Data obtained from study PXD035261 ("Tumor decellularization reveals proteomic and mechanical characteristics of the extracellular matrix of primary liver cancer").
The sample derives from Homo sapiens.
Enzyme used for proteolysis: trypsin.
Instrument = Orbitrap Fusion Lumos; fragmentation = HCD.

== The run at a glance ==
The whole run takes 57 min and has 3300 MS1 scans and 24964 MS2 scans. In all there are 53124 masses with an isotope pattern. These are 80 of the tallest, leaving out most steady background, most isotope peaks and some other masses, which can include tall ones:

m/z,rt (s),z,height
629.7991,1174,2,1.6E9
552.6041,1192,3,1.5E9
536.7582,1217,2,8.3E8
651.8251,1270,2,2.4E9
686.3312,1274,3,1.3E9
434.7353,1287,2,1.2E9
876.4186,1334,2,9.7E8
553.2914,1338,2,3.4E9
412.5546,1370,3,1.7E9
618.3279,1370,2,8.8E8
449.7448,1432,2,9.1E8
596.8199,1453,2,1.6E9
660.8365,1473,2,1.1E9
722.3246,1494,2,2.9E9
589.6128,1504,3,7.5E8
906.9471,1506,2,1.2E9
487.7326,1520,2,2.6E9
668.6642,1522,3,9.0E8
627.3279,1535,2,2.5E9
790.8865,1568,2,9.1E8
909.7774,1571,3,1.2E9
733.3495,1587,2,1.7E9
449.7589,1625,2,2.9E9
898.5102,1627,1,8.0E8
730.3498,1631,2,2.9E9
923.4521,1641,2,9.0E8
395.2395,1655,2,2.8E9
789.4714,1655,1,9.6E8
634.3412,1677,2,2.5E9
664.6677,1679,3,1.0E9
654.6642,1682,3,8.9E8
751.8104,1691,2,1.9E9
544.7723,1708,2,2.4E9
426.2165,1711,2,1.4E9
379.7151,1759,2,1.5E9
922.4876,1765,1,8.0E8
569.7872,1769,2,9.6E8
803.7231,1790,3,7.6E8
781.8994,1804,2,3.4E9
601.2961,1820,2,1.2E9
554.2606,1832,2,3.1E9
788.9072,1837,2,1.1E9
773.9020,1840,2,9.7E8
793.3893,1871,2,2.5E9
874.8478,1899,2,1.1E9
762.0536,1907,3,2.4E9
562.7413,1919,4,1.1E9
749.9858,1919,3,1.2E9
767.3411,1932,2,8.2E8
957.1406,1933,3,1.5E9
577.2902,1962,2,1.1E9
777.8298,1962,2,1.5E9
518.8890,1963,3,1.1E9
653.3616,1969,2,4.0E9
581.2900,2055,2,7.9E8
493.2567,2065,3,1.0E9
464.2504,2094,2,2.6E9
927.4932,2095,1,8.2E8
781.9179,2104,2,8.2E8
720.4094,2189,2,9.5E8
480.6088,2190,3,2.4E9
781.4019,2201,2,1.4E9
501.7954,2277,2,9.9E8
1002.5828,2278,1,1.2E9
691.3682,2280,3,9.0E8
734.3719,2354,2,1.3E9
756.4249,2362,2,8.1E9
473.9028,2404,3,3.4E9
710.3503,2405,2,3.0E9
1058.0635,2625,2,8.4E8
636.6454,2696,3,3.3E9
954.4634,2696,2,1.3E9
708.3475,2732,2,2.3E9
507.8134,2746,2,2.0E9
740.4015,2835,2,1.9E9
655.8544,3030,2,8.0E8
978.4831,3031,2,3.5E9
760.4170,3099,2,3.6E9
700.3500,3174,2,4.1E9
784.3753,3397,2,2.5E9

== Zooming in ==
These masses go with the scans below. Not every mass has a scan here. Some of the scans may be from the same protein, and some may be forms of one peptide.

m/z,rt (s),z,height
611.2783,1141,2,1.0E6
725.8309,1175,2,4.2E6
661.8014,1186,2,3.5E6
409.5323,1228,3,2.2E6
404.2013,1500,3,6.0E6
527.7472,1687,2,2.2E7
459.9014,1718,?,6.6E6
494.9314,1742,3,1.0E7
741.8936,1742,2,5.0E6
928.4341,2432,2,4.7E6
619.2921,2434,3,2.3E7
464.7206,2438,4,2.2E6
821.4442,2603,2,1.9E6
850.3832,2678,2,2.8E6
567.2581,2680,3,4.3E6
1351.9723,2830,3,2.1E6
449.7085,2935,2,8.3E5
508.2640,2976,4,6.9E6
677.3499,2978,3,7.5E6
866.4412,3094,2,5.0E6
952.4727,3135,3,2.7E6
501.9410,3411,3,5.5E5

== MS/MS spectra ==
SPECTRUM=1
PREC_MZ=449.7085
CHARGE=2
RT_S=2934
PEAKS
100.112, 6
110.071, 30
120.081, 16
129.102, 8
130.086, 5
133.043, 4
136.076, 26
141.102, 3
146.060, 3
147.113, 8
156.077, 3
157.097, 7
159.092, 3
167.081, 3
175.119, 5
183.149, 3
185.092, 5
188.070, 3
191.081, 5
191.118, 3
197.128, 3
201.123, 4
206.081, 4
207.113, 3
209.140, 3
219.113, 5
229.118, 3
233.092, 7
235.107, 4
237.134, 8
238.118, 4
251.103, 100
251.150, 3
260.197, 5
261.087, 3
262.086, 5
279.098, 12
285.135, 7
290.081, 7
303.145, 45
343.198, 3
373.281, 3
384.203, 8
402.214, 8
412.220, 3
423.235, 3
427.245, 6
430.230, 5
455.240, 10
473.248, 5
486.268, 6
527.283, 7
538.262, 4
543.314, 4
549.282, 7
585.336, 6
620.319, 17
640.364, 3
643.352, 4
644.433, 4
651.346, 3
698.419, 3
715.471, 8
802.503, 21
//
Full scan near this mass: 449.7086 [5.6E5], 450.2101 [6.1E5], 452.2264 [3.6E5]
Candidate sequences:
  DYAFVHF	good
Assigned peaks:
- H immonium, 110.071
- F immonium, 120.081
- Y immonium, 136.076
- internal-AF-28, 191.118
- internal-YA-28, 207.113
- internal-VH-28, 209.140
- internal-AF, 219.113
- internal-YA, 235.107
- internal-VH, 237.134
- a2, 251.103
- b2-18, 261.087
- b2, 279.098
- y2-18, 285.135
- y2, 303.145
- y3-18, 384.203
- y3, 402.214
- internal-AFVH, 455.240
- y4, 549.282
- y5, 620.319

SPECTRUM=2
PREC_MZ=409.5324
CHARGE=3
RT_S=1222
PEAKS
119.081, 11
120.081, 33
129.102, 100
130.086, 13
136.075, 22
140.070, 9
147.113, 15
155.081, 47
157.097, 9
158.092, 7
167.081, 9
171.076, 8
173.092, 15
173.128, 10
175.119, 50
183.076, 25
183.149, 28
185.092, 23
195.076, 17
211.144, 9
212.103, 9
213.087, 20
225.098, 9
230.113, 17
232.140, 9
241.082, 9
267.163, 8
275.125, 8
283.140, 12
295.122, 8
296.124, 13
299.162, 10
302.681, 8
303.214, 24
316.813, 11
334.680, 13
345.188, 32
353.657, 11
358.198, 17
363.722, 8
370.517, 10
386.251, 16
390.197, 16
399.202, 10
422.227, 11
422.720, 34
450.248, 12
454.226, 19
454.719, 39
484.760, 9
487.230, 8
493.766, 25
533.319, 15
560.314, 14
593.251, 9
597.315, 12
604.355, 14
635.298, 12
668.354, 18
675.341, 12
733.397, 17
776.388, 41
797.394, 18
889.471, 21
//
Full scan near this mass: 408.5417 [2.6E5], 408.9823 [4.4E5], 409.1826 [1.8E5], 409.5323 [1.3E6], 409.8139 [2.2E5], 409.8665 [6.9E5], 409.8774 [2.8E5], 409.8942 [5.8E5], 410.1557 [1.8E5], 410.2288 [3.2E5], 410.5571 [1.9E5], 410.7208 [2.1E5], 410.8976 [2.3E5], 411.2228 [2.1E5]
Candidate sequences:
  EATQEAFM(ox)KR	firm
Assigned peaks:
- F immonium, 120.081
- y1-17, 158.092
- a2, 173.092
- y1, 175.119
- b2-18, 183.076
- y4-64^2, 267.163
- y4^2, 299.162
- y5-64^2, 302.681
- y2, 303.214
- y5^2, 334.680
- y3-64, 386.251
- y6-18^2, 390.197
- y6^2, 399.202
- y3, 450.248
- y7-18^2, 454.226
- y7-17^2, 454.719
- y4-64, 533.319
- y4, 597.315
- y5-64, 604.355
- y5, 668.354
- y6-64, 733.397
- y6, 797.394

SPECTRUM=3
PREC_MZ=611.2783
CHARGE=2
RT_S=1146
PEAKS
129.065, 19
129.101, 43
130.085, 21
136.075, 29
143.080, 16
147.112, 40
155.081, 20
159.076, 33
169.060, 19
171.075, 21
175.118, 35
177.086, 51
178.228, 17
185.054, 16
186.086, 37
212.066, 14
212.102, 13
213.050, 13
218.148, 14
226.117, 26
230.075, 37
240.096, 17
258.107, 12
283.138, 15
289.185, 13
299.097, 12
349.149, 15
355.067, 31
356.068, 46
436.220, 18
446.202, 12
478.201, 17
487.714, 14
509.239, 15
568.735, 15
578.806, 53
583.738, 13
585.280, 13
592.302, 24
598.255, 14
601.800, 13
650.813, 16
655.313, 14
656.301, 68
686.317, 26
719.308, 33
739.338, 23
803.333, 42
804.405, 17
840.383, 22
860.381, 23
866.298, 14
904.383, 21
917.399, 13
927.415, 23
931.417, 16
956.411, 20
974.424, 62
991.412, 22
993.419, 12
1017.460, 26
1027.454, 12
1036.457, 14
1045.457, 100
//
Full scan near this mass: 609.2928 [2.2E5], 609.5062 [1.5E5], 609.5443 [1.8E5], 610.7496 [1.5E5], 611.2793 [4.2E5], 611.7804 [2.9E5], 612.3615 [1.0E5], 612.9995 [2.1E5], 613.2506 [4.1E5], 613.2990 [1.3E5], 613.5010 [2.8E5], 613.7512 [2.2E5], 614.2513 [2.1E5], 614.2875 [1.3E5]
Candidate sequences:
  GQYVHTGSSGAAS	firm
Assigned peaks:
- Y immonium, 136.075
- y2-18, 159.076
- b2-17, 169.060
- y2, 177.086
- b2, 186.086
- b3, 349.149
- b10^2, 487.714
- b5, 585.280
- b6, 686.317
- b9, 917.399
- b10-18, 956.411
- b10, 974.424
- a11, 1017.460
- b11-18, 1027.454
- y11, 1036.457
- b11, 1045.457

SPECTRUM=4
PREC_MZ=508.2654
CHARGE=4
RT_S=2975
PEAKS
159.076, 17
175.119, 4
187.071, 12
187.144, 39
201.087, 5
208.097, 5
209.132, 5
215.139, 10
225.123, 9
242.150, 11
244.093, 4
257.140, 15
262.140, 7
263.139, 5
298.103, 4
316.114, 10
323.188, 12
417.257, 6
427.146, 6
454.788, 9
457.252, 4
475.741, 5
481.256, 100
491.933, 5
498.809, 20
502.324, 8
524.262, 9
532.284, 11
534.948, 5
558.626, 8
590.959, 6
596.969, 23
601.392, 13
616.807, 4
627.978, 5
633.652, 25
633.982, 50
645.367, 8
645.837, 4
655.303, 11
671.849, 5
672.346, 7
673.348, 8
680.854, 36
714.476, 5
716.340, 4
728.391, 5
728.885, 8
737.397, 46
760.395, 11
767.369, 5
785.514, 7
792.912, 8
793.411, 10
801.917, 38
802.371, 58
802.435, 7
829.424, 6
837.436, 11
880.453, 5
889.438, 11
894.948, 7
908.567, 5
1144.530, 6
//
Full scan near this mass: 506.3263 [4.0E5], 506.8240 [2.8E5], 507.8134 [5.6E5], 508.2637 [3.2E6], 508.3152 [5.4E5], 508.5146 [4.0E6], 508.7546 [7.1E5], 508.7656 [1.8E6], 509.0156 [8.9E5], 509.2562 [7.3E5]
Candidate sequences:
  LQDAEIARLMEDLDRNK	firm
Assigned peaks:
- y3^2, 209.132
- b2-17, 225.123
- b2, 242.150
- internal-DAE-18, 298.103
- internal-DAE, 316.114
- y5^2, 323.188
- y3, 417.257
- y12^3, 491.933
- y4, 532.284
- y13^3, 534.948
- y14^3, 558.626
- y15^3, 596.969
- y5, 645.367
- y11-18^2, 671.849
- y11-17^2, 672.346
- y11^2, 680.854
- y12-18^2, 728.391
- y12-17^2, 728.885
- y12^2, 737.397
- y6, 760.395
- y13-18^2, 792.912
- y13-17^2, 793.411
- y13^2, 801.917
- y14^2, 837.436
- b8-17, 880.453
- y7, 889.438
- y15^2, 894.948

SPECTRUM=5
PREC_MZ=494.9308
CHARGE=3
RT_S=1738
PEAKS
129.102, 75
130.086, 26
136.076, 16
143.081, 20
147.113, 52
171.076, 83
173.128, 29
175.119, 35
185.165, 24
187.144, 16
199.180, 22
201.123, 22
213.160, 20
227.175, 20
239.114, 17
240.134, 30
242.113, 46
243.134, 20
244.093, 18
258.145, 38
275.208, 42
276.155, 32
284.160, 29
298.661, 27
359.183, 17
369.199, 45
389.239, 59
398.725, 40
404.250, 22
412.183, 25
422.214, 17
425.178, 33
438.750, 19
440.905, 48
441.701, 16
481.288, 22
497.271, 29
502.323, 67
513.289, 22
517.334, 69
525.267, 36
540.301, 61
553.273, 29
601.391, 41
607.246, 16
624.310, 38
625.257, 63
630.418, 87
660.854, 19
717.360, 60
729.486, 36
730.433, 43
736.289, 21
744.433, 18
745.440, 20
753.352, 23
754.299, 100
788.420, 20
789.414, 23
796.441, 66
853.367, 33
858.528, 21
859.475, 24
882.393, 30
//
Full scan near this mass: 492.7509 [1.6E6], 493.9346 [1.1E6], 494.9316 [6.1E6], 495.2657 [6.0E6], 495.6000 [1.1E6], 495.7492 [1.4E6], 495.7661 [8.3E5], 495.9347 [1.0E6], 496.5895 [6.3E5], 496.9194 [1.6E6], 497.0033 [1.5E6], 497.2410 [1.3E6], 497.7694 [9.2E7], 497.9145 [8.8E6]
Candidate sequences:
  HTDAAEEVLLEKK	firm
Assigned peaks:
- y1-18, 129.102
- y1-17, 130.086
- y1, 147.113
- b2, 239.114
- y2, 275.208
- y3, 404.250
- b4, 425.178
- y4, 517.334
- b6-18, 607.246
- b6, 625.257
- y5, 630.418
- y6, 729.486
- b7-18, 736.289
- b7, 754.299
- b8, 853.367
- y7, 858.528

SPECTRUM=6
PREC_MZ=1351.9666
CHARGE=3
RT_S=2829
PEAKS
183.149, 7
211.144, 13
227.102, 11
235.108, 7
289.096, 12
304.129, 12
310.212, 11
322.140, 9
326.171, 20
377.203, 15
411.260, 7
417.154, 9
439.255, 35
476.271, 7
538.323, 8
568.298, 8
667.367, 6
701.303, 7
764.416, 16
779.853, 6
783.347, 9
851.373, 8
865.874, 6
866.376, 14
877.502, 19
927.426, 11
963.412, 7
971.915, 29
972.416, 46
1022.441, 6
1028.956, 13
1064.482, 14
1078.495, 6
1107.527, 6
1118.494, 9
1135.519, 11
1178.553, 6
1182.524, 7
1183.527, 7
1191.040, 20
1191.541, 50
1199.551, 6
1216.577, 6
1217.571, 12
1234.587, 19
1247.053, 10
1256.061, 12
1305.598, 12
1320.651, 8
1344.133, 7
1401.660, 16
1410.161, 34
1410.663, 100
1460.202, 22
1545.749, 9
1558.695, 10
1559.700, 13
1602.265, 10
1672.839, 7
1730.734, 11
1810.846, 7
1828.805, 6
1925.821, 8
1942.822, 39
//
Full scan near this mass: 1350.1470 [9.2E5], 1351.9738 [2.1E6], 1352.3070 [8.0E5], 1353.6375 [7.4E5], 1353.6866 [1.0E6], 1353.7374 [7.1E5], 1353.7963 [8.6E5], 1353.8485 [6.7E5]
Candidate sequences: none found

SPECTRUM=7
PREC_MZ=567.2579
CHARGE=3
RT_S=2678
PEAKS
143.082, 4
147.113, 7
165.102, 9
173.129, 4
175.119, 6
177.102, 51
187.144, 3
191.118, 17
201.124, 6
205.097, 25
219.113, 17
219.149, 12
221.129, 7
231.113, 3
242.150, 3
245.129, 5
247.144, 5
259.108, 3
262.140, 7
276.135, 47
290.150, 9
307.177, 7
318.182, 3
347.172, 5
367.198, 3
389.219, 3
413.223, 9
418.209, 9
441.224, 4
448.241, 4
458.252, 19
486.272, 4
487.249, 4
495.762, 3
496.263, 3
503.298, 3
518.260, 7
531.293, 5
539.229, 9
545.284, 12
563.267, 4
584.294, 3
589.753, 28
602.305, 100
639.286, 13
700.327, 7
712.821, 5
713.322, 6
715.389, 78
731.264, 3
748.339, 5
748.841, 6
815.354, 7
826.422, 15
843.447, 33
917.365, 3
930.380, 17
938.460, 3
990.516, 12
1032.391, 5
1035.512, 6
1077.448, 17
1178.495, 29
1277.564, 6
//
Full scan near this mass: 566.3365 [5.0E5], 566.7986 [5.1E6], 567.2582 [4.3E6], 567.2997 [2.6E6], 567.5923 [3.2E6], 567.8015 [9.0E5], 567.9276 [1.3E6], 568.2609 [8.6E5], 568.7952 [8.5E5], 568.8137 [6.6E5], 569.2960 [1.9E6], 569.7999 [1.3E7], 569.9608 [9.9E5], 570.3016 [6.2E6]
Candidate sequences:
  GFAFVTFDDHDSVDK	firm
Assigned peaks:
- y1, 147.113
- a2, 177.102
- b2, 205.097
- y2, 262.140
- b3, 276.135
- internal-AFV, 318.182
- y4, 448.241
- y9^2, 539.229
- y5, 563.267
- y10^2, 589.753
- y11^2, 639.286
- y6, 700.327
- y12^2, 712.821
- y12^2 13C, 713.322
- y13^2, 748.339
- y13^2 13C, 748.841
- y7, 815.354
- y8, 930.380
- y9, 1077.448
- y10, 1178.495
- y11, 1277.564
Looks chimeric with: AAFQLGSPWR, charge 2, m/z 566.80; its peaks: b2 143.082, y1 175.119, b3 290.150, b4 418.209, y3 458.252, b5 531.293, y4 545.284, y5 602.305, y6 715.389, y7 843.447, y8 990.516

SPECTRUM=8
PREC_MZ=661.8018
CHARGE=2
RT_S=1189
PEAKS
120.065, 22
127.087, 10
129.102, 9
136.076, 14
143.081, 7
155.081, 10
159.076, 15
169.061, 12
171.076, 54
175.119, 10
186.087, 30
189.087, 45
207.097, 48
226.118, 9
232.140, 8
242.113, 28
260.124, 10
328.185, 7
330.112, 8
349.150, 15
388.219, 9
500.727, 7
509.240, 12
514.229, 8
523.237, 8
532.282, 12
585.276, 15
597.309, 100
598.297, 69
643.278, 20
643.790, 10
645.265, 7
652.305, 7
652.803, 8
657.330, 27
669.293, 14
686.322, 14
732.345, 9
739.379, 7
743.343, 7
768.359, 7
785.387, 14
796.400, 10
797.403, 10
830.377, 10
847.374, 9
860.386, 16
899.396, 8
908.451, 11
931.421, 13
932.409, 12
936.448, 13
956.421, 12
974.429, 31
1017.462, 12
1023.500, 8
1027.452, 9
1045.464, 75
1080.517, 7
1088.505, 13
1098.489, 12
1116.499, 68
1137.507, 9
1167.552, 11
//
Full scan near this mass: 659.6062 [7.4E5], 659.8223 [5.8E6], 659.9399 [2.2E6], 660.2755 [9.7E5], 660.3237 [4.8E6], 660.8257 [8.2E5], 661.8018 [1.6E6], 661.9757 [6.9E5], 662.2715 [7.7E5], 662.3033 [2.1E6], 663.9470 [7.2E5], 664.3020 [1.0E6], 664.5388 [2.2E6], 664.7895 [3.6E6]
Against scan 3, this peptide measures about 101.05 Da heavier. Recurring here: that scan's b2, b3, b5, b6, b10 and b11. Moved by the same mass: that scan's y11 to 1137.507 (y12 here).
Candidate sequences:
  GQYVHTGSSGAAST	firm
Assigned peaks:
- y1, 120.065
- Y immonium, 136.076
- internal-AA, 143.081
- internal-TG, 159.076
- b2-17, 169.061
- b2, 186.087
- y2-18, 189.087
- y2, 207.097
- y3-18, 260.124
- b3, 349.150
- b11-18^2, 514.229
- b11^2, 523.237
- b5, 585.276
- precursor-18^2, 652.803
- b6-17, 669.293
- b6, 686.322
- b7, 743.343
- b8, 830.377
- b9-18, 899.396
- b10-18, 956.421
- b10, 974.429
- b11-18, 1027.452
- b11, 1045.464
- a12, 1088.505
- b12-18, 1098.489
- b12, 1116.499
- y12, 1137.507

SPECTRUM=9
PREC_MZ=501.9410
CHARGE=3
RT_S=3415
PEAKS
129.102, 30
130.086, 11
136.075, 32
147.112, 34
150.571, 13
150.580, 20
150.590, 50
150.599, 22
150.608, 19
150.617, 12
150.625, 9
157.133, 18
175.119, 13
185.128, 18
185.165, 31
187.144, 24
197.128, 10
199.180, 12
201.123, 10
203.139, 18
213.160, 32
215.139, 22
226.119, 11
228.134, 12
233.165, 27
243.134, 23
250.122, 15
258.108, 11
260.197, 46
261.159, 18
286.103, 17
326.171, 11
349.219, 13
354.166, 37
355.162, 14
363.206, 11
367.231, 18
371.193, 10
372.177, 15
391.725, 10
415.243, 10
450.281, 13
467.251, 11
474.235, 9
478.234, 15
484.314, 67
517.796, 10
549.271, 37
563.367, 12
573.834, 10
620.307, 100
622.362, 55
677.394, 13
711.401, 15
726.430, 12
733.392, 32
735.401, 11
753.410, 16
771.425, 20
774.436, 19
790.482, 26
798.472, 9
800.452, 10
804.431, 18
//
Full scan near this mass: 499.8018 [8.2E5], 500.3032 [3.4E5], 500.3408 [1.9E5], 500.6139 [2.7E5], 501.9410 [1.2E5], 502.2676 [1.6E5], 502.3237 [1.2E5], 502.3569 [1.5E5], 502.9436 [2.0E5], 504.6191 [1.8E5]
Candidate sequences:
  EKDILTAIAADLCK	firm
Assigned peaks:
- y1-18, 129.102
- y1-17, 130.086
- y1, 147.112
- y2, 250.122
- internal-AAD, 258.108
- b3-18, 355.162
- y3, 363.206
- internal-IAAD, 371.193
- y4, 478.234
- y5, 549.271
- y6, 620.307
- y7, 733.392
- b7-18, 753.410
- b7, 771.425
- y8, 804.431

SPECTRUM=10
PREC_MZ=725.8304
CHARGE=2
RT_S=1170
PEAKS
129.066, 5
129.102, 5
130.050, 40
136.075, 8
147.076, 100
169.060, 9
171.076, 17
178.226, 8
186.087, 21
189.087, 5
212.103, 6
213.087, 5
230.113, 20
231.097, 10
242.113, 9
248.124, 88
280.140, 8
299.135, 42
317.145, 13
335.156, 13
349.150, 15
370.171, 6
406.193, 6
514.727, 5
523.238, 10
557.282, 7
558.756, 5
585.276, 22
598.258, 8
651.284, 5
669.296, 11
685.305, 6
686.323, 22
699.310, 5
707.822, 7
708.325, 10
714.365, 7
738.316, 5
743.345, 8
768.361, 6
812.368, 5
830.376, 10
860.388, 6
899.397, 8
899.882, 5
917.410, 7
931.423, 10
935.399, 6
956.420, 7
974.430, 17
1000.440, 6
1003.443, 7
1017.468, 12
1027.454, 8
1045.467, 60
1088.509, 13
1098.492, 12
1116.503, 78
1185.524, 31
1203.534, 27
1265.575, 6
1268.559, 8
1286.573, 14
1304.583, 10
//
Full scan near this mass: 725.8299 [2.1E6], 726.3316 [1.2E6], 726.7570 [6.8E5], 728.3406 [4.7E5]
Against scan 8, the neutral mass is about 128.06 Da heavier. The peaks in common include scan 8's b5, b6, b7, b8, b10, b11, b11^2 and b12. Shifted by that mass: that scan's y1 to 248.124 (y2 here), y2 to 335.156 (y3 here), y12 to 1265.575 (y13 here).
Candidate sequences:
  GQYVHTGSSGAASTQ	firm
Assigned peaks:
- y1-18, 129.066
- y1-17, 130.050
- Y immonium, 136.075
- y1, 147.076
- b2-17, 169.060
- internal-ST-18, 171.076
- b2, 186.087
- internal-ST, 189.087
- y2-18, 230.113
- y2-17, 231.097
- y2, 248.124
- y3-18, 317.145
- y3, 335.156
- b3, 349.150
- y4, 406.193
- b11-17^2, 514.727
- b11^2, 523.238
- a5, 557.282
- b12^2, 558.756
- b5, 585.276
- b6-17, 669.296
- b6, 686.323
- b7, 743.345
- b8-18, 812.368
- b8, 830.376
- b9-18, 899.397
- b9, 917.410
- b10-18, 956.420
- b10, 974.430
- y11, 1003.443
- a11, 1017.468
- b11-18, 1027.454
- b11, 1045.467
- a12, 1088.509
- b12-18, 1098.492
- b12, 1116.503
- b13-18, 1185.524
- b13, 1203.534
- y13, 1265.575
- b14-18, 1286.573
- b14, 1304.583

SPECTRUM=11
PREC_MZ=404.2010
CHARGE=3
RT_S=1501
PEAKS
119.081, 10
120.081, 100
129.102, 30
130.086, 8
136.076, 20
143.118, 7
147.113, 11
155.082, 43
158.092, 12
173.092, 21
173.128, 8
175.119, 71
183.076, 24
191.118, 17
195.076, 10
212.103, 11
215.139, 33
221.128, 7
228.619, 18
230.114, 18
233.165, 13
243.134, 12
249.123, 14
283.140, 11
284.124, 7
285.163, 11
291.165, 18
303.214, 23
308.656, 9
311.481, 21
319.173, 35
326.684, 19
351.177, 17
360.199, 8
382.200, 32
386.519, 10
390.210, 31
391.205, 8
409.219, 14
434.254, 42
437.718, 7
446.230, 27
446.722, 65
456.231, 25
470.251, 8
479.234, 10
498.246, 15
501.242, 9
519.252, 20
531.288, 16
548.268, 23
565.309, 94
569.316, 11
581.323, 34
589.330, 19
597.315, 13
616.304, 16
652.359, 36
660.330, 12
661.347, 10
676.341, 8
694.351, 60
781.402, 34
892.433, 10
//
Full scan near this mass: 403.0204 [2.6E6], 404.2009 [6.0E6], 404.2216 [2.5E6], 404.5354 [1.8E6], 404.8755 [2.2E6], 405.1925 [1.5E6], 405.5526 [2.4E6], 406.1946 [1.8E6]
Compared with scan 2, this peptide measures about 15.99 Da lighter. The peaks in common include that scan's y1 and y2. Moved by the same mass, divided by the ion's charge: that scan's y3 to 434.254, y4 to 581.323, y4^2 to 291.165, y5 to 652.359, y5^2 to 326.684.
Candidate sequences:
  EATQEAFMKR	firm
Assigned peaks:
- F immonium, 120.081
- y1-17, 158.092
- a2, 173.092
- y1, 175.119
- b2-18, 183.076
- internal-TQ-18, 212.103
- internal-TQ, 230.114
- b3-18, 284.124
- y4^2, 291.165
- y2, 303.214
- y5^2, 326.684
- y6-18^2, 382.200
- y6^2, 391.205
- y3, 434.254
- y7-18^2, 446.230
- y7-17^2, 446.722
- y4, 581.323
- y5, 652.359
- y6, 781.402
- y7-17, 892.433
Looks chimeric with: VNHFVPEAGSR, charge 3, m/z 404.88; its peaks: y3 319.173, b3 351.177, y4 390.210, b4 498.246, y5 519.252, b5 597.315, y6 616.304

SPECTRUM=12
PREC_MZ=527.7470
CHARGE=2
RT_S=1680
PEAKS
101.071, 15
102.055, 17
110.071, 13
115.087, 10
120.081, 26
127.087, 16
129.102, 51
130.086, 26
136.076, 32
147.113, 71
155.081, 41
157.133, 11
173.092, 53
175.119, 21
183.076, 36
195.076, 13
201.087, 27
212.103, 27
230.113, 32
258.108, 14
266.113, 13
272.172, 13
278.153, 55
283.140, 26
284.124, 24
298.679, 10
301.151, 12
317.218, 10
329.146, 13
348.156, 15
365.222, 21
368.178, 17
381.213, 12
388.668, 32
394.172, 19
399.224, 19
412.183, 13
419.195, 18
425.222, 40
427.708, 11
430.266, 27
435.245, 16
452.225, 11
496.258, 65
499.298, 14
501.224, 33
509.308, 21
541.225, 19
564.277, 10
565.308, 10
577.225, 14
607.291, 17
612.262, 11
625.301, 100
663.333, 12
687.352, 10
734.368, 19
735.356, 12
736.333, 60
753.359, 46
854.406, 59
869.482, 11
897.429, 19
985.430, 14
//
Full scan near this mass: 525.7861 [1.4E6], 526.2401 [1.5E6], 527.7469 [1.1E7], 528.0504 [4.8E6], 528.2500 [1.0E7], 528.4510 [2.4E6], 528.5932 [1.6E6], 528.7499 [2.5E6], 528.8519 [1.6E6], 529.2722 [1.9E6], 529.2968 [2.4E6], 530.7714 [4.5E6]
Relative to scan 11, the neutral mass is about 156.10 Da lighter. Shifted by that mass: scan 11's y2 to 147.113 (y1 here), y3 to 278.153 (y2 here), y4 to 425.222 (y3 here), y5 to 496.258 (y4 here), y6 to 625.301 (y5 here).
Candidate sequences:
  EATQEAFMK	firm
Assigned peaks:
- Q immonium, 101.071
- a1, 102.055
- F immonium, 120.081
- y1-18, 129.102
- y1-17, 130.086
- y1, 147.113
- a2, 173.092
- b2-18, 183.076
- b2, 201.087
- internal-TQ-18, 212.103
- internal-TQ, 230.113
- internal-QE, 258.108
- y2, 278.153
- internal-ATQ-18, 283.140
- b3-18, 284.124
- internal-ATQ, 301.151
- internal-QEA, 329.146
- internal-EAF, 348.156
- y6-18^2, 368.178
- b4-18, 412.183
- y7-17^2, 419.195
- y3, 425.222
- y7^2, 427.708
- y4, 496.258
- b5-18, 541.225
- y5-18, 607.291
- b6-18, 612.262
- y5, 625.301
- y6-18, 735.356
- y6-17, 736.333
- y6, 753.359
- y7, 854.406

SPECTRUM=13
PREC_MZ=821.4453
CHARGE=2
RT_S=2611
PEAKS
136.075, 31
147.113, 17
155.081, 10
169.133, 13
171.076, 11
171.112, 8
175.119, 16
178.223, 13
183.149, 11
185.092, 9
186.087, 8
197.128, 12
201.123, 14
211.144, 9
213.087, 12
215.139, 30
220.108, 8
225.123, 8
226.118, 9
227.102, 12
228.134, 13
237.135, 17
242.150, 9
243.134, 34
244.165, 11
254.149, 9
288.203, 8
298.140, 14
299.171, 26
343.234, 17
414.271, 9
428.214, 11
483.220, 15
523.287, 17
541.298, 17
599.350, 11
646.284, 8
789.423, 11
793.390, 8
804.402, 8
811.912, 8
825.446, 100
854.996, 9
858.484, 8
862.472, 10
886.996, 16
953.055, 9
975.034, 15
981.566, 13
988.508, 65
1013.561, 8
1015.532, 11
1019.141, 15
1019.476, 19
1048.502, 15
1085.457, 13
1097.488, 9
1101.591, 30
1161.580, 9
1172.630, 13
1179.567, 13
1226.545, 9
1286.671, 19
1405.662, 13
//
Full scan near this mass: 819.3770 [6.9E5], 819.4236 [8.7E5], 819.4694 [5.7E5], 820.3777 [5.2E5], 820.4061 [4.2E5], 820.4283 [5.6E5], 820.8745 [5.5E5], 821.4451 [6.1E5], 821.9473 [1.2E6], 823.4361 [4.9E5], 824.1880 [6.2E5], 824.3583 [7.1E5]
Candidate sequences:
  ELINALYPEGQAPVK	firm
Assigned peaks:
- Y immonium, 136.075
- y1, 147.113
- internal-PV-28, 169.133
- internal-NA, 186.087
- internal-PV, 197.128
- a2, 215.139
- b2-18, 225.123
- internal-PE, 227.102
- internal-IN, 228.134
- b2, 243.134
- internal-INA, 299.171
- y3, 343.234
- y4, 414.271
- internal-PEGQA, 483.220
- b5-18, 523.287
- b5, 541.298
- y6, 599.350
- y8, 825.446
- y9, 988.508
- y10, 1101.591
- y11, 1172.630
- y12, 1286.671

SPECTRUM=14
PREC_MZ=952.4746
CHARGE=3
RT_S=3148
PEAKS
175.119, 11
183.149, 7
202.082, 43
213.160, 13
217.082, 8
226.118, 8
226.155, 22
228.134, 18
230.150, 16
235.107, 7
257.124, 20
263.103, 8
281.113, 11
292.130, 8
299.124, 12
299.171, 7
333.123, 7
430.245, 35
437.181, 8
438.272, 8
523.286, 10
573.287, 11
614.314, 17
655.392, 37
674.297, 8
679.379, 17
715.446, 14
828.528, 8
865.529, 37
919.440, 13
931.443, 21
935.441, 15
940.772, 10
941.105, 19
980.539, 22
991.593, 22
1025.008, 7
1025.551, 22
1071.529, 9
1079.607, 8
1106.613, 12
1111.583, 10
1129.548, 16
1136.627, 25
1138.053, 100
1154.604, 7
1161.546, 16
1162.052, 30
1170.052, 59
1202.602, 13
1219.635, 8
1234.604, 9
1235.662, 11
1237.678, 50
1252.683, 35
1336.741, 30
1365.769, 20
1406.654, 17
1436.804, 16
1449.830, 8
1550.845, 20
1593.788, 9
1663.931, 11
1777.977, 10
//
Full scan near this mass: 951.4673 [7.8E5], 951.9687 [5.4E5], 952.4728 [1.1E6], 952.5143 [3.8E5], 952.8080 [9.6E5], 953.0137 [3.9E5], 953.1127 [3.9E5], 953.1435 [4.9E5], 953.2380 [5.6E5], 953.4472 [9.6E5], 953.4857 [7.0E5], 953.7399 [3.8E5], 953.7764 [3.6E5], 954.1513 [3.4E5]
Candidate sequences:
  SGGMSEEDATLNLNAINLC(cam)PLPKPWK	good
Assigned peaks:
- b3, 202.082
- internal-LNA, 299.171
- b4, 333.123
- y3, 430.245
- y5, 655.392
- y7, 865.529
- y8, 1025.551
- y10-17, 1235.662
- y10, 1252.683
- y11, 1365.769
- y12, 1436.804
- y13, 1550.845
- y14, 1663.931
- y15, 1777.977

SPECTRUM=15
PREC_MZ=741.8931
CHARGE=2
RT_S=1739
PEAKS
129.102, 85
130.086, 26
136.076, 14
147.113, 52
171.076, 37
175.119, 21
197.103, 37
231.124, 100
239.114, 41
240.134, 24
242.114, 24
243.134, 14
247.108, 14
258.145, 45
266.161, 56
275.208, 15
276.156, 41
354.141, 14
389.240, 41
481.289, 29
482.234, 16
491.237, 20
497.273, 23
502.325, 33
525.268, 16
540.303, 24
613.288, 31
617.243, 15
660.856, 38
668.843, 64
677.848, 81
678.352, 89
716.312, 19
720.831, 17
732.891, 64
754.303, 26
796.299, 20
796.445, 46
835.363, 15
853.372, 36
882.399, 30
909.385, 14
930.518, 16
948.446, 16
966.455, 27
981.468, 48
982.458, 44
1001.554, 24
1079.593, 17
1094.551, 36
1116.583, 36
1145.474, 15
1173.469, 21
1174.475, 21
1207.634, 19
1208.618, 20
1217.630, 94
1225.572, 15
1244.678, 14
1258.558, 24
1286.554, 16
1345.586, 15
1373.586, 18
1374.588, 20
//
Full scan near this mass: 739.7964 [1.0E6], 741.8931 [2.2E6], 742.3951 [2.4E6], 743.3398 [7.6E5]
The same neutral mass as scan 5, at another charge and at about the same time. The peaks in common include scan 5's b2, b7, b8, y1 and y2.
Candidate sequences:
  HTDAAEEVLLEKK	firm
Assigned peaks:
- y1-18, 129.102
- y1-17, 130.086
- y1, 147.113
- b2, 239.114
- y2, 275.208
- b3, 354.141
- b12^2, 668.843
- precursor-18^2, 732.891
- b7, 754.303
- b8-18, 835.363
- b8, 853.372
- b9-18, 948.446
- b9, 966.455
- y11, 1244.678

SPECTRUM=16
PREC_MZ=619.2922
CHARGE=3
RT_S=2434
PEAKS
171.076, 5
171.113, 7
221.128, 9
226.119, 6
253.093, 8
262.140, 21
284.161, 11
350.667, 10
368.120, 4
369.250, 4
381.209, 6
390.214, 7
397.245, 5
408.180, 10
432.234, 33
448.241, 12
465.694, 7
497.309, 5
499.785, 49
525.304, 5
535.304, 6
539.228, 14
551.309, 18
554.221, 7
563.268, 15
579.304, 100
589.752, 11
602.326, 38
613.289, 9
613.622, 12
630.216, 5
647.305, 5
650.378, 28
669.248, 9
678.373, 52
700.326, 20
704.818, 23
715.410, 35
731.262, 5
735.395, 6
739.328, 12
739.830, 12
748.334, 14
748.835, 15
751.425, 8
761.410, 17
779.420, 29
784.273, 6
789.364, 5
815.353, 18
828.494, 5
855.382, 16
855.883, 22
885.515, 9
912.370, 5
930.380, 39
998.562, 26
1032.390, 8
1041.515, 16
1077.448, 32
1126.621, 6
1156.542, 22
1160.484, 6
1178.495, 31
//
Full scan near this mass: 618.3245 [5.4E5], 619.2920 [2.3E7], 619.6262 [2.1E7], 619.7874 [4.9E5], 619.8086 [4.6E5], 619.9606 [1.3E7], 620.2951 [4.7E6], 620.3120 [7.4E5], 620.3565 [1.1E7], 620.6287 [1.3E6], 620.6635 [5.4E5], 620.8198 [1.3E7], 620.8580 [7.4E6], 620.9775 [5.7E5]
Relative to scan 7, this peptide measures about 156.10 Da heavier. Shared peaks include scan 7's y5, y6, y7, y8, y9, y9^2, y10 and y10^2. Moved by the same mass: that scan's b3 to 432.234 (b4 here).
Candidate sequences:
  RGFAFVTFDDHDSVDK	firm
Assigned peaks:
- internal-DH, 253.093
- y2, 262.140
- y6^2, 350.667
- internal-DDH, 368.120
- b7-18^2, 381.209
- b7^2, 390.214
- y7^2, 408.180
- b4, 432.234
- y4, 448.241
- y8^2, 465.694
- y9^2, 539.228
- a5, 551.309
- y5, 563.268
- b5, 579.304
- y10^2, 589.752
- precursor-18^3, 613.289
- precursor-17^3, 613.622
- b11^2, 647.305
- a6, 650.378
- b6, 678.373
- y6, 700.326
- b12^2, 704.818
- b13-18^2, 739.328
- b13-18^2 13C, 739.830
- b13^2, 748.334
- b13^2 13C, 748.835
- a7, 751.425
- b7-18, 761.410
- b7, 779.420
- y7, 815.353
- b15^2, 855.382
- b15^2 13C, 855.883
- y8-18, 912.370
- y8, 930.380
- b9, 1041.515
- y9, 1077.448
- b10, 1156.542
- y10-18, 1160.484
- y10, 1178.495

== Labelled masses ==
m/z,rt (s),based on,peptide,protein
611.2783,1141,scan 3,GQYVHTGSSGAAS,ALDOB
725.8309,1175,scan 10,GQYVHTGSSGAASTQ,ALDOB
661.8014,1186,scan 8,GQYVHTGSSGAAST,ALDOB
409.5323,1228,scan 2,EATQEAFM(ox)KR,ALDOB
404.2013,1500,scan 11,EATQEAFMKR,ALDOB
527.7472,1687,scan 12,EATQEAFMK,ALDOB
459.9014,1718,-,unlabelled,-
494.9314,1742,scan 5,HTDAAEEVLLEKK,HIBCH
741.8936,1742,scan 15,HTDAAEEVLLEKK,HIBCH
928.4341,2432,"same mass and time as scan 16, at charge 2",RGFAFVTFDDHDSVDK,HNRNPA1 (or a close relative)
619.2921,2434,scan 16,RGFAFVTFDDHDSVDK,HNRNPA1 (or a close relative)
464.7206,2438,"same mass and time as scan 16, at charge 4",RGFAFVTFDDHDSVDK,HNRNPA1 (or a close relative)
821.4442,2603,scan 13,ELINALYPEGQAPVK,TAGLN2
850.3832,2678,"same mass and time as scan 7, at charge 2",GFAFVTFDDHDSVDK,HNRNPA1 (or a close relative)
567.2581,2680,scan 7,GFAFVTFDDHDSVDK,HNRNPA1 (or a close relative)
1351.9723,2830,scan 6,unlabelled,-
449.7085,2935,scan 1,DYAFVHF,HNRNPR (or a close relative)
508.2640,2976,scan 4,LQDAEIARLMEDLDRNK,S100A6
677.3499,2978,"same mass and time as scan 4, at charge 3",LQDAEIARLMEDLDRNK,S100A6
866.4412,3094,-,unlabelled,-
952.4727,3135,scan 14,SGGMSEEDATLNLNAINLC(cam)PLPKPWK,ALDOB
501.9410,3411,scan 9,EKDILTAIAADLCK,ALDH3A2

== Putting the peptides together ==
- Scans 2, 3, 8, 10, 11, 12 and 14: 6 peptides of Fructose-bisphosphate aldolase B (ALDOB, P05062). These scans cover residues 272-297, 322-331 and 341-355 of its 364 residues.
- Scans 7 and 16: 2 peptides of Heterogeneous nuclear ribonucleoprotein A1 (HNRNPA1, P09651). These scans cover residues 146-161 of its 372 residues. Each could also come from a close relative.